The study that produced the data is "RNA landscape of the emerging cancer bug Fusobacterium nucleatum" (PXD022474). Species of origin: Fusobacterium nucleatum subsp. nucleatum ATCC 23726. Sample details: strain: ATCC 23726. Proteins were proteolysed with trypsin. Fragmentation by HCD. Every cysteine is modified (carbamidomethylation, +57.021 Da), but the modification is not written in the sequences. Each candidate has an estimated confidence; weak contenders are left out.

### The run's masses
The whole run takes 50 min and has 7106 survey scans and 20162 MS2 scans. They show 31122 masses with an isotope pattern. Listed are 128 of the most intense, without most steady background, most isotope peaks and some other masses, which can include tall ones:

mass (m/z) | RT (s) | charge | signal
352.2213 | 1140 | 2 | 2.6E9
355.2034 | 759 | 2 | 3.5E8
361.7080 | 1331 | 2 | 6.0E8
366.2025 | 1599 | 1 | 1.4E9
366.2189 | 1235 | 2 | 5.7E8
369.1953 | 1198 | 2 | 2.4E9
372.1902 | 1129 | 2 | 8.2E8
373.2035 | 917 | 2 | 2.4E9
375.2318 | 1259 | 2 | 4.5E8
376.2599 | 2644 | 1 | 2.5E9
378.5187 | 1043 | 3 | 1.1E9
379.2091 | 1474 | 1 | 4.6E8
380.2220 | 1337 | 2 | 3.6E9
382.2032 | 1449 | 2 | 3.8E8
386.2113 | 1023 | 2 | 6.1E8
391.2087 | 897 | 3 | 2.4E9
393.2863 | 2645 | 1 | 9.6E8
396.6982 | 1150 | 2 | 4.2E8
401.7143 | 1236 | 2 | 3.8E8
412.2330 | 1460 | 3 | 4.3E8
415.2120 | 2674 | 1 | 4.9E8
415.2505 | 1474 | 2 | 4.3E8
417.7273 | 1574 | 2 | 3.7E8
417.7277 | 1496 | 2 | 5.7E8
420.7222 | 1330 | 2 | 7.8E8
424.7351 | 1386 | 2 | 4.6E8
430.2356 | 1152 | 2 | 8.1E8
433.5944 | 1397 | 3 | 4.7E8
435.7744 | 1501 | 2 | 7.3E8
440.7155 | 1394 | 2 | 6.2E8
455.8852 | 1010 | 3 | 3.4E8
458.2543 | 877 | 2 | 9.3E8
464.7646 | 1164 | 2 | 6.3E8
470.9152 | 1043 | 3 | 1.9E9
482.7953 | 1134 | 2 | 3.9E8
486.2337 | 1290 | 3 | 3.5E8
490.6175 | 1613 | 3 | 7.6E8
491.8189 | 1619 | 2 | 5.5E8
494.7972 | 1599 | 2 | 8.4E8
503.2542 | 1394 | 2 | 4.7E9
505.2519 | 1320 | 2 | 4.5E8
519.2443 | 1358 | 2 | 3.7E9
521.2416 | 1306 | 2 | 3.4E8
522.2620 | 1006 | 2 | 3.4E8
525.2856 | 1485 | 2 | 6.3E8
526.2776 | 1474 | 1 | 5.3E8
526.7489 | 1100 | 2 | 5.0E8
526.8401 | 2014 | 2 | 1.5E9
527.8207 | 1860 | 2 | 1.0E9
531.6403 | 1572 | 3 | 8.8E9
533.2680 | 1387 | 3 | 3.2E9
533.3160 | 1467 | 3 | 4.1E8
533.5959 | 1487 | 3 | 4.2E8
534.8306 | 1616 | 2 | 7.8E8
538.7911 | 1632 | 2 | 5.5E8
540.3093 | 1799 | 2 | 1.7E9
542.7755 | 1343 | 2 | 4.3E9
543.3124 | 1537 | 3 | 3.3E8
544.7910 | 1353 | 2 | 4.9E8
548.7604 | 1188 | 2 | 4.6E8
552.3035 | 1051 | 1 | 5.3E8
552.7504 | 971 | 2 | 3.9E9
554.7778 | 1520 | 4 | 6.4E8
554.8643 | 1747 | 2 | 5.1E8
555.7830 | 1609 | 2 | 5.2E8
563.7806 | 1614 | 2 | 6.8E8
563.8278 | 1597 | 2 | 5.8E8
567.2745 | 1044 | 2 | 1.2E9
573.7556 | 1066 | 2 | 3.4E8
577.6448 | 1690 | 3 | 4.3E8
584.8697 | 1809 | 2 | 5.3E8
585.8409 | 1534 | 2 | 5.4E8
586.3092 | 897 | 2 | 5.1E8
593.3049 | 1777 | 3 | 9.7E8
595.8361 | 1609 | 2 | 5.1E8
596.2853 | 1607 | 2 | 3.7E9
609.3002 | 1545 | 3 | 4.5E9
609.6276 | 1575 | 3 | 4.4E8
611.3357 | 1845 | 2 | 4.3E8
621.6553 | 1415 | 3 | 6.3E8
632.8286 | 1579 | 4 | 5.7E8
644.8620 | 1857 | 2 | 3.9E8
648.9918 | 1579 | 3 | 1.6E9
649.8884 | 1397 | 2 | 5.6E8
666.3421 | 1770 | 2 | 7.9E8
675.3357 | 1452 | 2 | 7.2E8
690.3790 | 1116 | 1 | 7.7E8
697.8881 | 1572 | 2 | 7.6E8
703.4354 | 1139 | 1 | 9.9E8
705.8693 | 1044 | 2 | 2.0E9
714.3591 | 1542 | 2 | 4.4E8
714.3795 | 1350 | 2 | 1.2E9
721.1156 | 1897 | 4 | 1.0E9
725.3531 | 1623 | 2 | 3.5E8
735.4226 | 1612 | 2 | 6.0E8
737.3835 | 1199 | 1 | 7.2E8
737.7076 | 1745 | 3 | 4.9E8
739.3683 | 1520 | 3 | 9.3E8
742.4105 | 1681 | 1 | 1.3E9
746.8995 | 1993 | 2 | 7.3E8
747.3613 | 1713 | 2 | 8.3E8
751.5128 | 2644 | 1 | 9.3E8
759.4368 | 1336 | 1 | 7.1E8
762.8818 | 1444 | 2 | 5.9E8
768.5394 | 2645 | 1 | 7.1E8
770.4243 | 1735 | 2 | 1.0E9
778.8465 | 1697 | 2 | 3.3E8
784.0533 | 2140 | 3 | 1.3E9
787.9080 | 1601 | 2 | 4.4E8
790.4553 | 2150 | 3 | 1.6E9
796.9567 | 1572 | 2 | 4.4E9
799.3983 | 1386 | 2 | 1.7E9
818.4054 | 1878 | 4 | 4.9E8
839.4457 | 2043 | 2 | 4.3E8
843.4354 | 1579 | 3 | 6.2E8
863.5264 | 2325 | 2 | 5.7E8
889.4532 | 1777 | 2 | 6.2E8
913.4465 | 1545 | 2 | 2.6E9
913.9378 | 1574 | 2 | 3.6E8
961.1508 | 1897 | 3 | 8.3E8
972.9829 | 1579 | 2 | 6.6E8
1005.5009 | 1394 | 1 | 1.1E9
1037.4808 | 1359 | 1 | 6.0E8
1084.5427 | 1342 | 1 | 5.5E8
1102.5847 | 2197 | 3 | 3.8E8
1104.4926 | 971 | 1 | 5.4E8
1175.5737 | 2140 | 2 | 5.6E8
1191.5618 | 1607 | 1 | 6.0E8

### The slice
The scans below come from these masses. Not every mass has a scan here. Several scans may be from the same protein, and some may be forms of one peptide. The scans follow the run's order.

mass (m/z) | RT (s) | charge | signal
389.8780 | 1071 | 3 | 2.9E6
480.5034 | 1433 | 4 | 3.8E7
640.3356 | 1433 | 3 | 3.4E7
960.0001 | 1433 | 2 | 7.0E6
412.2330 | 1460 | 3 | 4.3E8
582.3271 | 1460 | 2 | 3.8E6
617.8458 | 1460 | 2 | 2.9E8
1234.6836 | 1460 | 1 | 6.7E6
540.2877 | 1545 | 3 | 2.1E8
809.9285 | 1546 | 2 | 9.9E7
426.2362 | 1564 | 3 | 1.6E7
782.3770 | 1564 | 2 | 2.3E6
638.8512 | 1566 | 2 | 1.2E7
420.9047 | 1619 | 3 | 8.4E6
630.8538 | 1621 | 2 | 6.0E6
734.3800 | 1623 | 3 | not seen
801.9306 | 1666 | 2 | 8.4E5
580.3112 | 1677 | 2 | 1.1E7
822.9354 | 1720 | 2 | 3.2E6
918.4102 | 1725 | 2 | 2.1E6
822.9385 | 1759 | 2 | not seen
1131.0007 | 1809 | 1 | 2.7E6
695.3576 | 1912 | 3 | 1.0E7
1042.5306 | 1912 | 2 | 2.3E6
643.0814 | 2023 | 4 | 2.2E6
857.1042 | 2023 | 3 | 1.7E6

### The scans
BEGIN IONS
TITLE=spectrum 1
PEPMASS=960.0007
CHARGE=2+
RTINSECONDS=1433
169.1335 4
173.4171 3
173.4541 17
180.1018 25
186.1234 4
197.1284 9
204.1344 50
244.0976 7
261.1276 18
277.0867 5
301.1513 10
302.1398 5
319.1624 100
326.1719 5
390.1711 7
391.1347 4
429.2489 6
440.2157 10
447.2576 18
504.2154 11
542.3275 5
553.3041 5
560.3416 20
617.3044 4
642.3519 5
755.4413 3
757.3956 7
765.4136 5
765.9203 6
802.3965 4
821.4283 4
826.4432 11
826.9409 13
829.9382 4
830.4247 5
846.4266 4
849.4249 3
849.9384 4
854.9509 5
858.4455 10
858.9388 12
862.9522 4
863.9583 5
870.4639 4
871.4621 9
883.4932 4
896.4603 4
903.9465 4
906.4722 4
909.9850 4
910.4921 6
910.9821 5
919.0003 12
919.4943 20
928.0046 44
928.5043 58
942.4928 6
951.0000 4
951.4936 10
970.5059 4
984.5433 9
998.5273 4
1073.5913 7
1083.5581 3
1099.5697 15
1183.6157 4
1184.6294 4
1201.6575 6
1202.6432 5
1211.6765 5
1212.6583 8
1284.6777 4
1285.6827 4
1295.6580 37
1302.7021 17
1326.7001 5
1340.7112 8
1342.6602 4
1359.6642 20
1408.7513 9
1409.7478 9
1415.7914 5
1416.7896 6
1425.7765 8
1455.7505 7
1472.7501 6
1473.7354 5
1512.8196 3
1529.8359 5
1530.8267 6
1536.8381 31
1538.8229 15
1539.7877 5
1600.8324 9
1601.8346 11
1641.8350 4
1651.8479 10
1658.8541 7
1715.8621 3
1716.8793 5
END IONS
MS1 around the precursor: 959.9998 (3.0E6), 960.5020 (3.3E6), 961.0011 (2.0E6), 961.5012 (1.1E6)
Putative peptide: IM(+15.99)ENLTQIREDIKN(+0.98)GK
Confidence: 99%
Also possible: n/a
Assignments: 186.1234 y2-H2O, 197.1284 b2-CH4SO, 204.1344 y2, 261.1276 b2, 301.1513 y3-H2O, 302.1398 y3-NH3, 319.1624 y3, 326.1719 b3-CH4SO, 390.1711 b3, 429.2489 y4-H2O, 440.2157 b4-CH4SO, 447.2576 y4, 504.2154 b4, 553.3041 b5-CH4SO, 560.3416 y5, 617.3044 b5, 765.4136 y13^2+, 765.9203 y13^2+ iso1, 821.4283 y14-NH3^2+, 829.9382 y14^2+, 849.4249 b14-H2O^2+, 849.9384 b14-NH3^2+, 858.4455 b14^2+, 928.0046 precursor-CH4SO^2+, 928.5043 precursor-CH4SO^2+ iso1, 942.4928 y8-H2O, 951.0000 precursor-H2O^2+, 951.4936 precursor-NH3^2+, 1073.5913 y9, 1184.6294 y10-NH3, 1201.6575 y10, 1284.6777 y11-H2O, 1285.6827 y11-NH3, 1295.6580 b11-CH4SO, 1302.7021 y11, 1359.6642 b11, 1408.7513 b12-CH4SO, 1409.7478 b12-CH4SO iso1, 1415.7914 y12, 1416.7896 y12 iso1, 1472.7501 b12, 1512.8196 y13-NH3, 1529.8359 y13, 1530.8267 y13 iso1, 1536.8381 b13-CH4SO, 1600.8324 b13, 1601.8346 b13 iso1, 1641.8350 y14-NH3, 1658.8541 y14, 1715.8621 b14, 1716.8793 b14 iso1

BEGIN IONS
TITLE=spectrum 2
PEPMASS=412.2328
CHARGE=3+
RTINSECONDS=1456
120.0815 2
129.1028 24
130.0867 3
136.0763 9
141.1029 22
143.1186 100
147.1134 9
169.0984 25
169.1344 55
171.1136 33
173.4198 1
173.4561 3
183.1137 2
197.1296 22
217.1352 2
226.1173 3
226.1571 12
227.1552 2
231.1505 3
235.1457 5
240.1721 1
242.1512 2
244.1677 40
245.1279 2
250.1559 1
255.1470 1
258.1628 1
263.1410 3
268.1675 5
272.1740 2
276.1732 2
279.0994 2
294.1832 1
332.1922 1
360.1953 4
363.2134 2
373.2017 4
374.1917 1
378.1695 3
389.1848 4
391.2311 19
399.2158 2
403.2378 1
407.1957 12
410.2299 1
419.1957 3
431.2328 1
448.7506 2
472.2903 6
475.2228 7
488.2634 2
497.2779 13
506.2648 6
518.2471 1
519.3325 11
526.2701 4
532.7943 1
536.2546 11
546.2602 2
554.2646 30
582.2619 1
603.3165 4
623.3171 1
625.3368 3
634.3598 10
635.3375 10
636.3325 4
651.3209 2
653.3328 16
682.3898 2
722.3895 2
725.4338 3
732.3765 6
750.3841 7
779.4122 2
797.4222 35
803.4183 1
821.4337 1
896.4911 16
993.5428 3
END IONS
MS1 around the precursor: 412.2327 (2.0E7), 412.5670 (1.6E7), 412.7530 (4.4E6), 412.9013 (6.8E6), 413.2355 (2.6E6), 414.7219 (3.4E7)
Putative peptide: AVAPVYDKFPK
Confidence: 99%
Also possible: n/a
Assignments: 120.0815 immonium F, 129.1028 y1-H2O, 130.0867 y1-NH3, 136.0763 immonium Y, 141.1029 int AP-CO, 143.1186 a2, 147.1134 y1, 169.0984 int AP, 169.1344 int PV-CO, 171.1136 b2, 197.1296 int PV, 217.1352 int FP-CO, 226.1571 y2-H2O, 235.1457 int VY-CO, 242.1512 b3, 244.1677 y2, 245.1279 int FP, 263.1410 int VY, 268.1675 int VAP, 276.1732 int KF, 279.0994 int YD, 360.1953 int PVY, 378.1695 int VYD, 391.2311 y3, 399.2158 y6^2+, 407.1957 int YDK, 431.2328 int APVY, 448.7506 y7^2+, 475.2228 int PVYD, 497.2779 y8^2+, 506.2648 int VYDK, 519.3325 y4, 532.7943 y9^2+, 554.2646 int YDKF, 603.3165 int PVYDK, 634.3598 y5, 750.3841 int PVYDKF, 779.4122 y6-H2O, 797.4222 y6, 896.4911 y7, 993.5428 y8

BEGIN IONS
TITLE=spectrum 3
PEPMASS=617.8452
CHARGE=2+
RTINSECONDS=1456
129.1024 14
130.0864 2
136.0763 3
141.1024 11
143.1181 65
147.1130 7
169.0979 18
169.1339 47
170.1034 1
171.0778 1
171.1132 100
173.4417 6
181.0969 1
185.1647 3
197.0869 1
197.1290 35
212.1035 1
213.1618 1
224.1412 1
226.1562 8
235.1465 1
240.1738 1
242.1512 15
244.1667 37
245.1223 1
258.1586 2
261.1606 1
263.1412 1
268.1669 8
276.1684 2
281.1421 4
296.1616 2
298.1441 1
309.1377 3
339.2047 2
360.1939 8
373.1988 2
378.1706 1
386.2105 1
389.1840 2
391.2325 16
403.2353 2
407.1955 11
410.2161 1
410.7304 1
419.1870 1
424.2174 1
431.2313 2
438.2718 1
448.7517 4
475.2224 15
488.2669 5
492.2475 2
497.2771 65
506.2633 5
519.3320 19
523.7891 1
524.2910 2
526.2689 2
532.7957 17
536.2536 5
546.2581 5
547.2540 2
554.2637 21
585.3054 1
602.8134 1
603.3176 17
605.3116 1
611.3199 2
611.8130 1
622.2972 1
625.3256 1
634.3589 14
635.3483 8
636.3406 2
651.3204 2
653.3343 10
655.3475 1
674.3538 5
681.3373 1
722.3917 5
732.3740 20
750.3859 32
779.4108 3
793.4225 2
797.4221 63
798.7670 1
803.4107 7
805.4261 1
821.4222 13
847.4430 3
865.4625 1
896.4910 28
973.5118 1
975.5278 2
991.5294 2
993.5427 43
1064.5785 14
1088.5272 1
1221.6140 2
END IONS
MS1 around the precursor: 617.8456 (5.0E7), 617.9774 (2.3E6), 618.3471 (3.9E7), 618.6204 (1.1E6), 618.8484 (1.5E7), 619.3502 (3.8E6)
Same neutral mass as scan 2, in a different charge state and at about the same time. The peaks in common include scan 2's y4, y5, y6, y7, y7^2+, y8, y8^2+ and y9^2+.
Putative peptide: AVAPVYDKFPK
Confidence: 99%
Also possible: n/a
Assignments: 129.1024 y1-H2O, 130.0864 y1-NH3, 136.0763 immonium Y, 141.1024 int AP-CO, 143.1181 a2, 147.1130 y1, 169.0979 int AP, 169.1339 int PV-CO, 170.1034 int AP iso1, 171.1132 b2, 197.1290 int PV, 224.1412 b3-H2O, 226.1562 y2-H2O, 235.1465 int VY-CO, 242.1512 b3, 244.1667 y2, 263.1412 int VY, 268.1669 int VAP, 339.2047 b4, 360.1939 int PVY, 378.1706 int VYD, 391.2325 y3, 407.1955 int YDK, 431.2313 int APVY, 438.2718 b5, 448.7517 y7^2+, 475.2224 int PVYD, 488.2669 y8-H2O^2+, 497.2771 y8^2+, 506.2633 int VYDK, 519.3320 y4, 523.7891 y9-H2O^2+, 532.7957 y9^2+, 554.2637 int YDKF, 603.3176 int PVYDK, 634.3589 y5, 750.3859 int PVYDKF, 779.4108 y6-H2O, 797.4221 y6, 896.4910 y7, 973.5118 b9-H2O, 975.5278 y8-H2O, 991.5294 b9, 993.5427 y8, 1064.5785 y9

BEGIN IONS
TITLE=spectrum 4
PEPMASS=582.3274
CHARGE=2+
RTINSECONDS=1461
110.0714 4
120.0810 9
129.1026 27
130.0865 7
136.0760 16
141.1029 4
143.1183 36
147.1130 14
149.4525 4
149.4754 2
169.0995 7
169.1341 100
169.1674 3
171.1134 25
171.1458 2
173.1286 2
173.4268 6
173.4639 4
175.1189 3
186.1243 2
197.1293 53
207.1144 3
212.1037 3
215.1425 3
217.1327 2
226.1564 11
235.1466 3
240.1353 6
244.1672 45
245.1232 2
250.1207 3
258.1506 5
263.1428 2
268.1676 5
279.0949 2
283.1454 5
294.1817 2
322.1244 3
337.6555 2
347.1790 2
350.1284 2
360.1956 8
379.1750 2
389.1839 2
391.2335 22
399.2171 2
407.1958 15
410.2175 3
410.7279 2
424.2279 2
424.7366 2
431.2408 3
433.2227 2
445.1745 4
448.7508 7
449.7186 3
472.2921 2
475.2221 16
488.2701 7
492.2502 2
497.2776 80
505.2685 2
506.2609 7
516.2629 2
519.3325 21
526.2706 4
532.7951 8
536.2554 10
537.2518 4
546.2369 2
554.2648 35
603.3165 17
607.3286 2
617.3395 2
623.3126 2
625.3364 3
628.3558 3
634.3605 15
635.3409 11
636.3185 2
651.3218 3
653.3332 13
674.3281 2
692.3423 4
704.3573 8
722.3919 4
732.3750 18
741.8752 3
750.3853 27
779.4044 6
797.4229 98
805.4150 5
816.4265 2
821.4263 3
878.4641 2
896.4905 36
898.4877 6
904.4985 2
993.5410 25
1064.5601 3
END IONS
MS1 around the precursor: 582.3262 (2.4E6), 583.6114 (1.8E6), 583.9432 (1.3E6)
Compared with scan 3, this peptide measures about 71.04 Da lighter. The two peak together, so the shorter may have broken off the longer in the ion source. Shared peaks include scan 3's y4, y5, y6, y7, y7^2+, y8, y8^2+ and y9^2+. Shifted by that mass: scan 3's b3 to 171.1134 (b2 here), b4 to 268.1676 (b3 here).
Putative peptide: VAPVYDKFPK
Confidence: 99%
Also possible: n/a
Assignments: 120.0810 immonium F, 129.1026 y1-H2O, 130.0865 y1-NH3, 136.0760 immonium Y, 141.1029 int AP-CO, 143.1183 a2, 147.1130 y1, 169.0995 int AP, 169.1341 int PV-CO, 171.1134 b2, 197.1293 int PV, 226.1564 y2-H2O, 235.1466 int VY-CO, 244.1672 y2, 263.1428 int VY, 268.1676 b3, 360.1956 int PVY, 391.2335 y3, 399.2171 y6^2+, 407.1958 int YDK, 448.7508 y7^2+, 475.2221 int PVYD, 488.2701 y8-H2O^2+, 497.2776 y8^2+, 506.2609 int VYDK, 519.3325 y4, 532.7951 y9^2+, 554.2648 int YDKF, 603.3165 int PVYDK, 617.3395 y5-NH3, 634.3605 y5, 750.3853 int PVYDKF, 779.4044 y6-H2O, 797.4229 y6, 896.4905 y7, 993.5410 y8

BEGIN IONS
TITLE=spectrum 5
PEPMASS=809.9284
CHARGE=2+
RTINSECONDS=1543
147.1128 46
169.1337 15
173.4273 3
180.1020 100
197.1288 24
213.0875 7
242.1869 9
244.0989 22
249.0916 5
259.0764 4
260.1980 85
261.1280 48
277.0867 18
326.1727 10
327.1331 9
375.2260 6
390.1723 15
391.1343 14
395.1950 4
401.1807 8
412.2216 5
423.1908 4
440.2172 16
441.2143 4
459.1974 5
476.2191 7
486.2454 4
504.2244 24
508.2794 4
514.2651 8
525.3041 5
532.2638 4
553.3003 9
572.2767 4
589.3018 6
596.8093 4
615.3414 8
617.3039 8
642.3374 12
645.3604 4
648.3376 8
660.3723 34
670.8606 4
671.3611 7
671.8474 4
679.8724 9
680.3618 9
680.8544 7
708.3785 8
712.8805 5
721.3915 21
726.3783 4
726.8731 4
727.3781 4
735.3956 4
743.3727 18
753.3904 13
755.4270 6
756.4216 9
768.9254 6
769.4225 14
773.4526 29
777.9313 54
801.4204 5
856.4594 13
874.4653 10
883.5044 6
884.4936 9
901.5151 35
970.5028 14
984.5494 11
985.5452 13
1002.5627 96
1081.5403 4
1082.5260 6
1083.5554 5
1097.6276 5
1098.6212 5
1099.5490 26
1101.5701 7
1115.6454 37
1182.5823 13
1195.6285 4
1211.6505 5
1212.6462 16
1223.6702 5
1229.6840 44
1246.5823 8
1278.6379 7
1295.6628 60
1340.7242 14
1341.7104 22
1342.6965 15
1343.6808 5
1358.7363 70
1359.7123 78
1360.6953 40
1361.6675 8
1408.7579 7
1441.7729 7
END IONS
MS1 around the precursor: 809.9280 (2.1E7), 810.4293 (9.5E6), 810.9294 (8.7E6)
Relative to scan 1, this peptide measures about 300.14 Da lighter. Recurring here: scan 1's b2, b3 and b5. Moved by the same mass: that scan's y4 to 147.1128 (y1 here), y5 to 260.1980 (y2 here), y9 to 773.4526 (y6 here), y10 to 901.5151 (y7 here), y11 to 1002.5627 (y8 here).
Putative peptide: IM(+15.99)ENLTQIREDIK
Confidence: 99%
Also possible: n/a
Assignments: 147.1128 y1, 197.1288 b2-CH4SO, 242.1869 y2-H2O, 249.0916 int M(+15.99)E-CO, 259.0764 int M(+15.99)E-H2O, 260.1980 y2, 261.1280 b2, 277.0867 int M(+15.99)E, 326.1727 b3-CH4SO, 375.2260 y3, 390.1723 b3, 401.1807 int RED, 440.2172 b4-CH4SO, 514.2651 int IRED, 553.3003 b5-CH4SO, 589.3018 a5, 615.3414 y10^2+, 617.3039 b5, 660.3723 y5, 670.8606 y11-H2O^2+, 671.3611 y11-NH3^2+, 679.8724 y11^2+, 721.3915 y12-CH4SO^2+, 753.3904 y12^2+, 756.4216 y6-NH3, 773.4526 y6, 777.9313 precursor-CH4SO^2+, 801.4204 precursor-NH3^2+, 883.5044 y7-H2O, 884.4936 y7-NH3, 901.5151 y7, 984.5494 y8-H2O, 985.5452 y8-NH3, 1002.5627 y8, 1097.6276 y9-H2O, 1098.6212 y9-NH3, 1115.6454 y9, 1229.6840 y10, 1295.6628 b11-CH4SO, 1340.7242 y11-H2O, 1341.7104 y11-NH3, 1358.7363 y11, 1408.7579 b12-CH4SO, 1441.7729 y12-CH4SO

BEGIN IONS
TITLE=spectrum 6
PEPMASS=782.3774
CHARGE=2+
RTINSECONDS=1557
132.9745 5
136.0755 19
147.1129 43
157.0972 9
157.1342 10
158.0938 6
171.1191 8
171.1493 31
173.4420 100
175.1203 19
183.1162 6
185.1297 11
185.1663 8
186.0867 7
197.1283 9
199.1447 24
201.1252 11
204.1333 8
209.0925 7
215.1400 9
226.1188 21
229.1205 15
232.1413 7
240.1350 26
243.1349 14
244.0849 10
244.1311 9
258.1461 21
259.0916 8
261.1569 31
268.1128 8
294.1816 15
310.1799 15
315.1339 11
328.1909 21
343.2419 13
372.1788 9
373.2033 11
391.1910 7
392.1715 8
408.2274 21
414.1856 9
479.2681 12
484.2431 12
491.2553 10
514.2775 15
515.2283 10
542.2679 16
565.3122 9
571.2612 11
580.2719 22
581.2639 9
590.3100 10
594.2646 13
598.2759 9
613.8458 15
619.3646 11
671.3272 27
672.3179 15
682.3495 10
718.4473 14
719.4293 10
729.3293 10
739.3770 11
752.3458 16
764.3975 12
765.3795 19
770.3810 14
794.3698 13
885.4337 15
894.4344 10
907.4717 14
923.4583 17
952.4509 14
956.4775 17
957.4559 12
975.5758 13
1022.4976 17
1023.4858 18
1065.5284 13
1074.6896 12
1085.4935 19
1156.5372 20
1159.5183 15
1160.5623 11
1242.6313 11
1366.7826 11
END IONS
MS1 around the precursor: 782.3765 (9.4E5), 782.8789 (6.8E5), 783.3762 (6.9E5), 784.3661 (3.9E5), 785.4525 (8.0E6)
Putative peptide: GVTFHEVDAEAFNK
Confidence: 99%
Also possible: n/a
Assignments: 147.1129 y1, 157.0972 b2, 240.1350 b3-H2O, 244.1311 y2-NH3, 258.1461 b3, 261.1569 y2, 391.1910 y3-NH3, 408.2274 y3, 479.2681 y4, 514.2775 a5, 515.2283 int TFHE, 542.2679 b5, 571.2612 y10-H2O^2+, 580.2719 y10^2+, 671.3272 b6, 770.3810 b7, 794.3698 y7, 1022.4976 y9, 1085.4935 b10, 1156.5372 b11, 1159.5183 y10

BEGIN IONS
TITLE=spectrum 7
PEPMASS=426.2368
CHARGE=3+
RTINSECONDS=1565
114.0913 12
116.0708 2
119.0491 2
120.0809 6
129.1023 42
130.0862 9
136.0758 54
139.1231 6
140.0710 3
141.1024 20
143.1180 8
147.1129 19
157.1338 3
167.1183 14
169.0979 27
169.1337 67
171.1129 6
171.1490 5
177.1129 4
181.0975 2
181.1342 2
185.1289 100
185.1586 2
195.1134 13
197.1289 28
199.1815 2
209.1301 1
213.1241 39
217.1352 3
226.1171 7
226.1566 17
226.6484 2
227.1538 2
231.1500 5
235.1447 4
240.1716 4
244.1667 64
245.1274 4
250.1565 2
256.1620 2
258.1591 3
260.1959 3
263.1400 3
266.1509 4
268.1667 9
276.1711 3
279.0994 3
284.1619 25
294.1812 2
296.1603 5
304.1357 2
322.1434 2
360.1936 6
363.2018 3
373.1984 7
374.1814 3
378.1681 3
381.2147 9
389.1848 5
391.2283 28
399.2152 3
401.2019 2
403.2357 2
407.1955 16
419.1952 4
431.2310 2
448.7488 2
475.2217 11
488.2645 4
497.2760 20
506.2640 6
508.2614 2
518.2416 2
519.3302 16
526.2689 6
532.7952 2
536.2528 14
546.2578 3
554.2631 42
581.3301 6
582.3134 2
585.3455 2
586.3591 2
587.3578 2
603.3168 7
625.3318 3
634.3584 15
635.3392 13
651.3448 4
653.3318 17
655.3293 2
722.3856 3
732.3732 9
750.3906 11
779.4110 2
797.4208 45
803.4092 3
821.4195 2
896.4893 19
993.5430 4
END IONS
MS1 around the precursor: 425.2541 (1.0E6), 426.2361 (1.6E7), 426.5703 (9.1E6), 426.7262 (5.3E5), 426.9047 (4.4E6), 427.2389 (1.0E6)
Relative to scan 2, this peptide measures about 42.01 Da heavier. The peaks in common include that scan's y5, y6, y6^2+, y7, y7^2+, y8, y8^2+ and y9^2+. Moved by the same mass: scan 2's b2 to 213.1241, b3 to 284.1619.
Putative peptide: (+42.01)-AVAPVYDKFPK
Confidence: 85%
Also possible: other (15%)
Assignments: 120.0809 immonium F, 129.1023 y1-H2O, 130.0862 y1-NH3, 136.0758 immonium Y, 141.1024 int AP-CO, 143.1180 int VA-CO, 147.1129 y1, 169.0979 int AP, 169.1337 int PV-CO, 171.1129 int VA, 185.1289 a2, 195.1134 b2-H2O, 197.1289 int PV, 213.1241 b2, 217.1352 int FP-CO, 226.1566 y2-H2O, 235.1447 int VY-CO, 244.1667 y2, 245.1274 int FP, 263.1400 int VY, 266.1509 b3-H2O, 268.1667 int VAP, 276.1711 int KF, 279.0994 int YD, 284.1619 b3, 360.1936 int PVY, 363.2018 b4-H2O, 378.1681 int VYD, 381.2147 b4, 399.2152 y6^2+, 407.1955 int YDK, 431.2310 int APVY, 448.7488 y7^2+, 475.2217 int PVYD, 497.2760 y8^2+, 506.2640 int VYDK, 519.3302 y4, 532.7952 y9^2+, 554.2631 int YDKF, 603.3168 int PVYDK, 625.3318 b6-H2O, 634.3584 y5, 779.4110 y6-H2O, 797.4208 y6, 896.4893 y7, 993.5430 y8

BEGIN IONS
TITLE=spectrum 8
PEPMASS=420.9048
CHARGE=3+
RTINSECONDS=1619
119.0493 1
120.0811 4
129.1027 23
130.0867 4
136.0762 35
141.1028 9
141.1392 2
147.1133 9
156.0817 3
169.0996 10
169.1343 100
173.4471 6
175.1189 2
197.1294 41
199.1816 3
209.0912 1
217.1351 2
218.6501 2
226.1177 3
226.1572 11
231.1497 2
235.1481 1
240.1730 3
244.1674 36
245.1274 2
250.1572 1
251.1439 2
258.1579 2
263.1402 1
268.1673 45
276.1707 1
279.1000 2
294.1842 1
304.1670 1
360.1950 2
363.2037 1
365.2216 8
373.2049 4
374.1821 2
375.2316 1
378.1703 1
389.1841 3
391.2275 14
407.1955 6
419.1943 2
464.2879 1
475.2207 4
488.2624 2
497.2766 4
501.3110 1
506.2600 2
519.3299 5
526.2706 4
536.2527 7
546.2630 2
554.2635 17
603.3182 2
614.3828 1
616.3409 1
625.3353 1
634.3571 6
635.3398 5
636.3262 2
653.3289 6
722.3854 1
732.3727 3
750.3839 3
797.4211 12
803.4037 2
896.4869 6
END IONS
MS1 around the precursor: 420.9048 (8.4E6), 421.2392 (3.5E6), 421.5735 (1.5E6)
Against scan 2, this peptide measures about 26.02 Da heavier. Shared peaks include that scan's y1, y2, y4, y5, y6, y7 and y8^2+. Moved by the same mass: scan 2's b2 to 197.1294, b3 to 268.1673.
Putative peptide: (+26.02)-AVAPVYDKFPK
Confidence: 85%
Also possible: other (15%)
Assignments: 120.0811 immonium F, 129.1027 y1-H2O, 130.0867 y1-NH3, 136.0762 immonium Y, 141.1028 int AP-CO, 147.1133 y1, 169.0996 int AP, 169.1343 a2, 197.1294 b2, 217.1351 int FP-CO, 226.1572 y2-H2O, 240.1730 a3, 244.1674 y2, 245.1274 int FP, 250.1572 b3-H2O, 263.1402 int VY, 268.1673 b3, 276.1707 int KF, 279.1000 int YD, 360.1950 int PVY, 365.2216 b4, 378.1703 int VYD, 407.1955 int YDK, 464.2879 b5, 475.2207 int PVYD, 488.2624 y8-H2O^2+, 497.2766 y8^2+, 506.2600 int VYDK, 519.3299 y4, 554.2635 int YDKF, 603.3182 int PVYDK, 616.3409 y5-H2O, 634.3571 y5, 750.3839 int PVYDKF, 797.4211 y6, 896.4869 y7

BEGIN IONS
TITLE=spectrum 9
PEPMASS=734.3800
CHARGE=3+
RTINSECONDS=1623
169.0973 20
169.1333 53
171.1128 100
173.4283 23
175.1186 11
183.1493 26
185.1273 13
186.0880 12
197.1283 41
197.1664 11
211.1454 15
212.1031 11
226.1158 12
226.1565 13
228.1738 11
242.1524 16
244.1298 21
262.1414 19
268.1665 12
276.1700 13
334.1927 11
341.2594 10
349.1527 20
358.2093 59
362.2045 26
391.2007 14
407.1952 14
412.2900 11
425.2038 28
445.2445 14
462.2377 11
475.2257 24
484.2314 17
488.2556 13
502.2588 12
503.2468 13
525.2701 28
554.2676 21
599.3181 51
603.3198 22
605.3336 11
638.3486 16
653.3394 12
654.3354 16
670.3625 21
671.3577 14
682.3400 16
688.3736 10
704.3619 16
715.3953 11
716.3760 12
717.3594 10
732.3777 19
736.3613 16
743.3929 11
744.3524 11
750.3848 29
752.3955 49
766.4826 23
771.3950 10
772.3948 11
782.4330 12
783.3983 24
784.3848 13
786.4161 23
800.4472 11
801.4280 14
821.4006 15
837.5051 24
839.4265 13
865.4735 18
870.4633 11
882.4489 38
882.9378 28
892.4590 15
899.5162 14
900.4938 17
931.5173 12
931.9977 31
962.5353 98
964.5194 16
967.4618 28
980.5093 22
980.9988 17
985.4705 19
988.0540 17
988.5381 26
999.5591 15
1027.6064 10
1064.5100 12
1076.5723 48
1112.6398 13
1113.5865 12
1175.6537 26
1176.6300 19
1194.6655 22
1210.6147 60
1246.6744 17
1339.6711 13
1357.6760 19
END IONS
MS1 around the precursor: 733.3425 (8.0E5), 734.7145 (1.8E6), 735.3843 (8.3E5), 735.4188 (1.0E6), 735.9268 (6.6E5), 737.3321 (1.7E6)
Compared with scan 2, the neutral mass is about 966.44 Da heavier. Shared peaks include that scan's b2 and b3. Shifted by that mass, divided by the ion's charge: that scan's y2 to 1210.6147 (y10 here), y3 to 1357.6760 (y11 here), y6^2+ to 882.4489 (y14^2+ here), y8^2+ to 980.5093 (y16^2+ here).
Putative peptide: AVAPVYDKFPKW(+15.99)TSGIYDK
Confidence: 90%
Also possible: n/a
Assignments: 171.1128 b2, 242.1524 b3, 244.1298 y2-H2O, 262.1414 y2, 268.1665 int VAP, 391.2007 int DKF, 407.1952 y3-H2O, 425.2038 y3, 484.2314 y8-H2O^2+, 488.2556 int DKFP, 554.2676 int YDKF, 603.3198 int PVYDK, 682.3400 y6, 688.3736 a7, 716.3760 b7, 743.3929 y12^2+, 750.3848 int PVYDKF, 783.3983 y7, 882.4489 y14^2+, 967.4618 y8-H2O, 980.5093 y16^2+, 985.4705 y8, 1210.6147 y10, 1339.6711 y11-H2O, 1357.6760 y11

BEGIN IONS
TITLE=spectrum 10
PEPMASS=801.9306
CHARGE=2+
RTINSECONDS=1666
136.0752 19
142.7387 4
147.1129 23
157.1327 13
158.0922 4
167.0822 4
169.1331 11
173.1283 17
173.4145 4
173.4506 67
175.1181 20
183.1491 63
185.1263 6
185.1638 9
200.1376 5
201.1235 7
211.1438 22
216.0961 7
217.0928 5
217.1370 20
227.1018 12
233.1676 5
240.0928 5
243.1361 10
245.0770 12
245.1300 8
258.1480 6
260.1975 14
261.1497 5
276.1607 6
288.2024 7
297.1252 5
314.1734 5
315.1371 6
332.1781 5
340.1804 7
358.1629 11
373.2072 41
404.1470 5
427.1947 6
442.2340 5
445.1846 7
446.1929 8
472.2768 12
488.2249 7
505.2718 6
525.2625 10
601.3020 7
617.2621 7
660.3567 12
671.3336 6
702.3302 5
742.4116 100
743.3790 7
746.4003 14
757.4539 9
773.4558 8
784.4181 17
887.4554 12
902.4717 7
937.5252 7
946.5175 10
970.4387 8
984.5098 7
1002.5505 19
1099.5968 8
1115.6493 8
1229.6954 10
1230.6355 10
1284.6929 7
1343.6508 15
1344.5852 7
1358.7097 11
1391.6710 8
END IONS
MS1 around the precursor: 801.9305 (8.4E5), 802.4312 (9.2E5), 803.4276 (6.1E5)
Compared with scan 5, this peptide measures about 16.00 Da lighter. The peaks in common include scan 5's y1, y2, y5, y6, y8, y9, y10 and y11. Shifted by that mass: scan 5's b2 to 245.1300, b5 to 601.3020.
Putative peptide: IMENLTQIREDIK
Confidence: 99%
Also possible: n/a
Assignments: 147.1129 y1, 217.1370 a2, 245.1300 b2, 260.1975 y2, 488.2249 b4, 601.3020 b5, 660.3567 y5, 773.4558 y6, 1002.5505 y8, 1099.5968 b9, 1115.6493 y9, 1229.6954 y10, 1343.6508 b11, 1358.7097 y11

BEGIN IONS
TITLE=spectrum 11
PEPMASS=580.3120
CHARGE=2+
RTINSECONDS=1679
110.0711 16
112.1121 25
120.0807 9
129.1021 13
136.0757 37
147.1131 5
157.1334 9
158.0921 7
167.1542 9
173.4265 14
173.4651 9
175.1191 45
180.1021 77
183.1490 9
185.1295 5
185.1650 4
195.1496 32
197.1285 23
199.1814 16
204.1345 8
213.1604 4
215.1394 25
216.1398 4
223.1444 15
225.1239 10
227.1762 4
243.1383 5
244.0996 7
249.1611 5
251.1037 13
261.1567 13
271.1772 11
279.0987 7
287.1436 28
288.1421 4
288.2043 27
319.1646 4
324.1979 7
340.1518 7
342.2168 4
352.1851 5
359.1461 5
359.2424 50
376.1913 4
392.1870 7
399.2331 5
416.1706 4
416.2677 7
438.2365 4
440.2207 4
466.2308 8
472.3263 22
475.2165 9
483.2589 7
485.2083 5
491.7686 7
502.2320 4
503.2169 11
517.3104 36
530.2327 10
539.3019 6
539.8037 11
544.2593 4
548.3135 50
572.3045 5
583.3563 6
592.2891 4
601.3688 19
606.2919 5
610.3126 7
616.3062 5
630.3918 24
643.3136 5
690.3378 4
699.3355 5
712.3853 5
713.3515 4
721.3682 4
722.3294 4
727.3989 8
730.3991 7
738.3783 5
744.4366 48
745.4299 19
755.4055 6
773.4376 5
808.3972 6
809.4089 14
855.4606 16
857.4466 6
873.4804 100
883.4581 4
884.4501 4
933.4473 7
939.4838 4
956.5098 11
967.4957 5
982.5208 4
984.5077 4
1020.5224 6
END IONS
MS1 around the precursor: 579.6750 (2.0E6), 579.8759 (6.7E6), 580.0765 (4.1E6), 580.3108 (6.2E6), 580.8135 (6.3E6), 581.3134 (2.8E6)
Putative peptide: (+26.02)-IM(+15.99)ENLTQIR
Confidence: 90%
Also possible: n/a
Assignments: 112.1121 a1, 158.0921 y1-NH3, 175.1191 y1, 223.1444 b2-CH4SO, 271.1772 y2-NH3, 287.1436 b2, 288.2043 y2, 352.1851 b3-CH4SO, 399.2331 y3-NH3, 416.2677 y3, 466.2308 b4-CH4SO, 502.2320 a4, 517.3104 y4, 530.2327 b4, 548.3135 precursor-CH4SO^2+, 630.3918 y5, 643.3136 b5, 744.4366 y6, 855.4606 y7-H2O, 873.4804 y7, 967.4957 b8-H2O, 1020.5224 y8

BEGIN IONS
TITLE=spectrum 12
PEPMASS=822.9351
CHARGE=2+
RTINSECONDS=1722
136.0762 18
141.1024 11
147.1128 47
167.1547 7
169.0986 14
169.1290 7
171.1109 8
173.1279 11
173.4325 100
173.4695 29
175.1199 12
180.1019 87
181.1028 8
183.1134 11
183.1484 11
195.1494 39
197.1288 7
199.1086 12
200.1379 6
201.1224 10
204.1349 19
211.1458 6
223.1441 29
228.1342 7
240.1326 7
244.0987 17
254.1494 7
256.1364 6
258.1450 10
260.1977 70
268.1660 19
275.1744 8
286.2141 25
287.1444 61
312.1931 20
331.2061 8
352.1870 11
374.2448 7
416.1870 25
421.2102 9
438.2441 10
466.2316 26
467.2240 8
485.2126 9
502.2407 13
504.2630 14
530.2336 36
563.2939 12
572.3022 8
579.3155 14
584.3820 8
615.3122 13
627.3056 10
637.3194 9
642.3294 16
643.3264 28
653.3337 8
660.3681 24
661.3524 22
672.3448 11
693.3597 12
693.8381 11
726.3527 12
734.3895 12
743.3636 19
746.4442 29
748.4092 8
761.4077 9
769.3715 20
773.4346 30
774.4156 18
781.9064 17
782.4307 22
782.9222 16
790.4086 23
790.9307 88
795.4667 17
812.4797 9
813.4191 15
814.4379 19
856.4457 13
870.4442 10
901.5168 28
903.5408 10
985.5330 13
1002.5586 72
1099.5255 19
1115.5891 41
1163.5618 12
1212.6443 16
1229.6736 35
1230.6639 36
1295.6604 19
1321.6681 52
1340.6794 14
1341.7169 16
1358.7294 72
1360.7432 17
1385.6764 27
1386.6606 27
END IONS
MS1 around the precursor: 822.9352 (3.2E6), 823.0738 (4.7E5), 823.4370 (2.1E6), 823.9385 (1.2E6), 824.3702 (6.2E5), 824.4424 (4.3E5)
Relative to scan 10, this peptide measures about 42.01 Da heavier. Recurring here: that scan's y1, y2, y5, y8, y10 and y11. Shifted by that mass: that scan's b2 to 287.1444, b4 to 530.2336, b11 to 1385.6764.
Putative peptide: (+42.01)-IMENLTQIREDIK
Confidence: 90%
Also possible: n/a
Assignments: 147.1128 y1, 260.1977 y2, 287.1444 b2, 416.1870 b3, 504.2630 y4, 530.2336 b4, 627.3056 b10-NH3^2+, 660.3681 y5, 726.3527 b6-H2O, 901.5168 y7, 985.5330 y8-NH3, 1002.5586 y8, 1212.6443 y10-NH3, 1229.6736 y10, 1341.7169 y11-NH3, 1358.7294 y11, 1385.6764 b11

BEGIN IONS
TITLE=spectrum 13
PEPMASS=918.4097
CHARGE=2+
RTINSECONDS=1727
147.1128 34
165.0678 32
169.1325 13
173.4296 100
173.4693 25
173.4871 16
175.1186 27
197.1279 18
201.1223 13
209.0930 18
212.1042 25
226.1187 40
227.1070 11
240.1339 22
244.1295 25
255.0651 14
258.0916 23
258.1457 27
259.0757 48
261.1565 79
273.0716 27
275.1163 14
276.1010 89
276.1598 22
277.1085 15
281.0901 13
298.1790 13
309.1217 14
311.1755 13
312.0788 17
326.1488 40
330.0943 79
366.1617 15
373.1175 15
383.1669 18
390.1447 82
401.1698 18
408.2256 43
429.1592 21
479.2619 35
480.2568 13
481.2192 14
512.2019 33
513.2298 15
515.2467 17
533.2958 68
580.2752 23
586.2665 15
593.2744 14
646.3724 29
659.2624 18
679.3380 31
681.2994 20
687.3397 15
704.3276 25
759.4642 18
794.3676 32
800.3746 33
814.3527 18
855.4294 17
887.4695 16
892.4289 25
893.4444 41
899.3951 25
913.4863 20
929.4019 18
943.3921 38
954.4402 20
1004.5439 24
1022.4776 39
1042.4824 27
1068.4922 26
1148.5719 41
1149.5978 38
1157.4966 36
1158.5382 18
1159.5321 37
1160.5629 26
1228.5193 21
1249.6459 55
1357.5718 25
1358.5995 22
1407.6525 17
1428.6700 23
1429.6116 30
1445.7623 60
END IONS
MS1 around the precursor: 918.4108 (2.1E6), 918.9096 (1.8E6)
Compared with scan 6, this peptide measures about 272.06 Da heavier. Recurring here: that scan's y1, y2, y3, y4, y7, y9, y10 and y10^2+. Moved by the same mass: scan 6's b6 to 943.3921 (b8 here), b10 to 1357.5718 (b12 here).
Putative peptide: (+43.01)-DNGVTFHEVDAEAFNK
Confidence: 70%
Also possible: other (30%)
Assignments: 147.1128 y1, 240.1339 int GVT-H2O, 244.1295 y2-NH3, 258.1457 int GVT, 261.1565 y2, 408.2256 y3, 479.2619 y4, 512.2019 b5-H2O, 513.2298 b9-NH3^2+, 580.2752 y10^2+, 679.3380 y6, 704.3276 y12^2+, 794.3676 y7, 814.3527 b7, 893.4444 y8, 943.3921 b8, 1022.4776 y9, 1157.4966 b10, 1159.5321 y10, 1228.5193 b11, 1357.5718 b12, 1407.6525 y12

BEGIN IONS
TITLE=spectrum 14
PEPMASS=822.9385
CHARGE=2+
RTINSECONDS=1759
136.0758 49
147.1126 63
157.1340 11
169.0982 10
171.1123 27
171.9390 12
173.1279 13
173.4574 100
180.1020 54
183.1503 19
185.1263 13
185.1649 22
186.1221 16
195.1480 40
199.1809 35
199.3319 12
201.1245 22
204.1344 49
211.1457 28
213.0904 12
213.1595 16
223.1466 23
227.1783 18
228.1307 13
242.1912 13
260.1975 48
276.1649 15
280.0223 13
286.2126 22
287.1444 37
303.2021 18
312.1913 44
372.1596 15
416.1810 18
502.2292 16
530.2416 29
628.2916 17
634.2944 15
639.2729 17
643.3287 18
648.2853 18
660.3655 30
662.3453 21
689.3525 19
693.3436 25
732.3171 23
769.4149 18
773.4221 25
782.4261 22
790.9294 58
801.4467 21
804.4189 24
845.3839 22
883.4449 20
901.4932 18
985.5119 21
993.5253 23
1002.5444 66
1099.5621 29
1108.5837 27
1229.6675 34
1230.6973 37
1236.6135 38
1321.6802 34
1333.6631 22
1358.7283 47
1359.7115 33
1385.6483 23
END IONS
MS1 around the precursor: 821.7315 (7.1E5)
Relative to scan 5, this peptide measures about 26.02 Da heavier. Shared peaks include scan 5's y1, y2, y5, y8, y10 and y11. Shifted by that mass: that scan's b2 to 287.1444.
Putative peptide: (+26.02)-IM(+15.99)ENLTQIREDIK
Confidence: 85%
Also possible: other (15%)
Assignments: 147.1126 y1, 260.1975 y2, 287.1444 b2, 416.1810 b3, 643.3287 y5-NH3, 660.3655 y5, 693.3436 b11^2+, 790.9294 precursor-CH4SO^2+, 901.4932 y7, 985.5119 b8, 1002.5444 y8, 1229.6675 y10, 1321.6802 b11-CH4SO, 1358.7283 y11, 1385.6483 b11

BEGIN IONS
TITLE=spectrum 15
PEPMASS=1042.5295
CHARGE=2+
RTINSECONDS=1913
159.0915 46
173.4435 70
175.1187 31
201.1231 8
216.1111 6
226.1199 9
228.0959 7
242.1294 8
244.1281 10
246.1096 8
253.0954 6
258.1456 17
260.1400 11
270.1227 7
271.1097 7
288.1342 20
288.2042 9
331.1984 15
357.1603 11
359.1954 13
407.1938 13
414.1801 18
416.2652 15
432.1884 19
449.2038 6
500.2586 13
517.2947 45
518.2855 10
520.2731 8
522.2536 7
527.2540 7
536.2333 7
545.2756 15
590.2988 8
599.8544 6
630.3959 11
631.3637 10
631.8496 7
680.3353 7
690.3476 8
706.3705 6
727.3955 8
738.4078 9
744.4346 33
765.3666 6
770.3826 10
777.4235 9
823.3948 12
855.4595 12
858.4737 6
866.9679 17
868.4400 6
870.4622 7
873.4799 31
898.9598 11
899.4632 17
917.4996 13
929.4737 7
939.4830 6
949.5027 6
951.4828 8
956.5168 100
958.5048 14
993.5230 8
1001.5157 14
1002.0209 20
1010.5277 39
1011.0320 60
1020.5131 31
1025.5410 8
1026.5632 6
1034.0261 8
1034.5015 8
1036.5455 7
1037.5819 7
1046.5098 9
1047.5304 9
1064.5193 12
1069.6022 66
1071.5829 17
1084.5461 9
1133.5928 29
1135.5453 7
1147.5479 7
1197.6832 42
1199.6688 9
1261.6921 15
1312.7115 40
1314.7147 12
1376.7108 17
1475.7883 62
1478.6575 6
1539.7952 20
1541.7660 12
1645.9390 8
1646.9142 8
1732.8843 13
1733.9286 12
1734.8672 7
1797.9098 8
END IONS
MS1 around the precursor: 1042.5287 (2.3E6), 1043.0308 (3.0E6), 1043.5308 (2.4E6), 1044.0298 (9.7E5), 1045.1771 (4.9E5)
Relative to scan 11, the neutral mass is about 924.43 Da heavier. Recurring here: scan 11's y1, y2, y3, y5, y6, y7 and y8.
Putative peptide: WTSGIYDKIM(+15.99)ENLTQIR
Confidence: 99%
Also possible: n/a
Assignments: 159.0915 immonium W, 175.1187 y1, 228.0959 int TSG-H2O, 246.1096 int TSG, 258.1456 int SGI, 260.1400 a2, 270.1227 b2-H2O, 288.1342 b2, 288.2042 y2, 357.1603 b3-H2O, 359.1954 int TSGI, 407.1938 int YDK, 414.1801 b4-H2O, 416.2652 y3, 432.1884 b4, 449.2038 int GIYD, 520.2731 int IYDK, 527.2540 b5-H2O, 545.2756 b5, 630.3959 y5, 727.3955 y6-NH3, 744.4346 y6, 770.3826 y12^2+, 855.4595 y14^2+, 866.9679 y15-CH4SO^2+, 873.4799 y7, 898.9598 y15^2+, 899.4632 y15^2+ iso1, 949.5027 y16^2+, 956.5168 y8-CH4SO, 1010.5277 precursor-CH4SO^2+, 1011.0320 precursor-CH4SO^2+ iso1, 1020.5131 y8, 1034.0261 precursor-NH3^2+, 1046.5098 b9-H2O, 1047.5304 b9-NH3, 1069.6022 y9-CH4SO, 1133.5928 y9, 1261.6921 y10, 1376.7108 y11, 1475.7883 y12-CH4SO, 1539.7952 y12

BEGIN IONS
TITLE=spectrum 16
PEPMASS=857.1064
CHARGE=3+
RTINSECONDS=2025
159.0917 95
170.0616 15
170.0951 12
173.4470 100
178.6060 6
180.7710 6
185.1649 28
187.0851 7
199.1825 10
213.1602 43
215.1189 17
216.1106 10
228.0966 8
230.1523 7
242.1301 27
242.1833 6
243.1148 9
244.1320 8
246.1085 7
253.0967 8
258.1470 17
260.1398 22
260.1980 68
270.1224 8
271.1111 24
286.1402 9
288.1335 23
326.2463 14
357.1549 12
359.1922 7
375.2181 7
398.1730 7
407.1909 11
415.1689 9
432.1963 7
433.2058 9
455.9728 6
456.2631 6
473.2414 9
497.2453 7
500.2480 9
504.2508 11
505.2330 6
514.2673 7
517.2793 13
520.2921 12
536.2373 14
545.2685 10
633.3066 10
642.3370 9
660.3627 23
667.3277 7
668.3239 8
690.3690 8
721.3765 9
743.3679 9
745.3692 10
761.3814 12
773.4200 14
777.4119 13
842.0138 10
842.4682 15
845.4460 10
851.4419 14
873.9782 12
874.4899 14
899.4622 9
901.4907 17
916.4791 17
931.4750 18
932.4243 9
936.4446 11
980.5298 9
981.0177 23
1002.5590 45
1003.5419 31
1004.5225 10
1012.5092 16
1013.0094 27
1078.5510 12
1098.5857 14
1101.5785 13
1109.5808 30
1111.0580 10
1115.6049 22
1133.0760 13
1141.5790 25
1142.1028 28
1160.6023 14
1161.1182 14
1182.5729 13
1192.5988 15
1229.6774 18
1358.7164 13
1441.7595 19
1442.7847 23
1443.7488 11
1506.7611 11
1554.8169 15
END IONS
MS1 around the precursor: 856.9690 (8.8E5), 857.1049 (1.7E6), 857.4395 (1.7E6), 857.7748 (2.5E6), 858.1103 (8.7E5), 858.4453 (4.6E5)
Against scan 15, this peptide measures about 485.25 Da heavier. The peaks in common include scan 15's b2, b4 and b5. Shifted by that mass, divided by the ion's charge: scan 15's y1 to 660.3627 (y5 here), y6 to 1229.6774 (y10 here), y7 to 1358.7164 (y11 here), y12^2+ to 1013.0094 (y16^2+ here), y15^2+ to 1141.5790 (y19^2+ here).
Putative peptide: WTSGIYDKIM(+15.99)ENLTQIREDIK
Confidence: 99%
Also possible: n/a
Assignments: 159.0917 immonium W, 228.0966 int TSG-H2O, 242.1833 y2-H2O, 246.1085 int TSG, 260.1398 a2, 260.1980 y2, 270.1224 b2-H2O, 288.1335 b2, 357.1549 b3-H2O, 359.1922 int TSGI, 375.2181 y3, 407.1909 int YDK, 432.1963 b4, 545.2685 b5, 660.3627 y5, 851.4419 precursor-NH3^3+, 873.9782 y14^2+, 901.4907 y7, 931.4750 y15^2+, 981.0177 y16-CH4SO^2+, 1002.5590 y8, 1004.5225 y16-NH3^2+, 1013.0094 y16^2+, 1109.5808 y19-CH4SO^2+, 1133.0760 y19-NH3^2+, 1141.5790 y19^2+, 1229.6774 y10, 1358.7164 y11, 1441.7595 y12-CH4SO

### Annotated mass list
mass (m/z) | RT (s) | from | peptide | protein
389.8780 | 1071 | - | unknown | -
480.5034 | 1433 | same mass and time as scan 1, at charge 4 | IM(+15.99)ENLTQIREDIKN(+0.98)GK | Bacterial extracellular solute-binding protein, family 7 (D5RB53)
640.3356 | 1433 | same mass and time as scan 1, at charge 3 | IM(+15.99)ENLTQIREDIKN(+0.98)GK | Bacterial extracellular solute-binding protein, family 7 (D5RB53)
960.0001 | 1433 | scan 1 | IM(+15.99)ENLTQIREDIKN(+0.98)GK | Bacterial extracellular solute-binding protein, family 7 (D5RB53)
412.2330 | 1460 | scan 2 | AVAPVYDKFPK | Bacterial extracellular solute-binding protein, family 7 (D5RB53)
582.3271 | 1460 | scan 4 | VAPVYDKFPK | Bacterial extracellular solute-binding protein, family 7 (D5RB53)
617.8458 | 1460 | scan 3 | AVAPVYDKFPK | Bacterial extracellular solute-binding protein, family 7 (D5RB53)
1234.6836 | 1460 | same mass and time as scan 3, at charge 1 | AVAPVYDKFPK | Bacterial extracellular solute-binding protein, family 7 (D5RB53)
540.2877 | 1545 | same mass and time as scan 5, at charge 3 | IM(+15.99)ENLTQIREDIK | Bacterial extracellular solute-binding protein, family 7 (D5RB53)
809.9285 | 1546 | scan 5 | IM(+15.99)ENLTQIREDIK | Bacterial extracellular solute-binding protein, family 7 (D5RB53)
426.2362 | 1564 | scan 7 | (+42.01)-AVAPVYDKFPK | Bacterial extracellular solute-binding protein, family 7 (D5RB53)
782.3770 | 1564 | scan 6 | GVTFHEVDAEAFNK | Bacterial extracellular solute-binding protein, family 7 (D5RB53)
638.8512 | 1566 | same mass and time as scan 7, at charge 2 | (+42.01)-AVAPVYDKFPK | Bacterial extracellular solute-binding protein, family 7 (D5RB53)
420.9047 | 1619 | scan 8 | (+26.02)-AVAPVYDKFPK | Bacterial extracellular solute-binding protein, family 7 (D5RB53)
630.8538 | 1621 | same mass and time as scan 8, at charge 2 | (+26.02)-AVAPVYDKFPK | Bacterial extracellular solute-binding protein, family 7 (D5RB53)
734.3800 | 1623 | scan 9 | AVAPVYDKFPKW(+15.99)TSGIYDK | Bacterial extracellular solute-binding protein, family 7 (D5RB53)
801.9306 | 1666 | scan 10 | IMENLTQIREDIK | Bacterial extracellular solute-binding protein, family 7 (D5RB53)
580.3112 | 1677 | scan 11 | (+26.02)-IM(+15.99)ENLTQIR | Bacterial extracellular solute-binding protein, family 7 (D5RB53)
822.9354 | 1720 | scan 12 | (+42.01)-IMENLTQIREDIK | Bacterial extracellular solute-binding protein, family 7 (D5RB53)
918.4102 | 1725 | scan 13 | (+43.01)-DNGVTFHEVDAEAFNK (uncertain) | Bacterial extracellular solute-binding protein, family 7 (D5RB53), if the peptide is right
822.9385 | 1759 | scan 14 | (+26.02)-IM(+15.99)ENLTQIREDIK | Bacterial extracellular solute-binding protein, family 7 (D5RB53)
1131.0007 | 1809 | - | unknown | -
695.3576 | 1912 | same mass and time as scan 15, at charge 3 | WTSGIYDKIM(+15.99)ENLTQIR | Bacterial extracellular solute-binding protein, family 7 (D5RB53)
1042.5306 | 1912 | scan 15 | WTSGIYDKIM(+15.99)ENLTQIR | Bacterial extracellular solute-binding protein, family 7 (D5RB53)
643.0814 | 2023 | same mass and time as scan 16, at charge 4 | WTSGIYDKIM(+15.99)ENLTQIREDIK | Bacterial extracellular solute-binding protein, family 7 (D5RB53)
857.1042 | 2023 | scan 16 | WTSGIYDKIM(+15.99)ENLTQIREDIK | Bacterial extracellular solute-binding protein, family 7 (D5RB53)

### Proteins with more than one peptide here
- Scans 1, 2, 3, 4, 5, 6, 7, 8, 9, 10, 11, 12, 14, 15 and 16: 9 peptides of Bacterial extracellular solute-binding protein, family 7 (HMPREF0397_0438, D5RB53). These scans cover residues 299-347 of its 347 residues. Scan 13 may belong here too.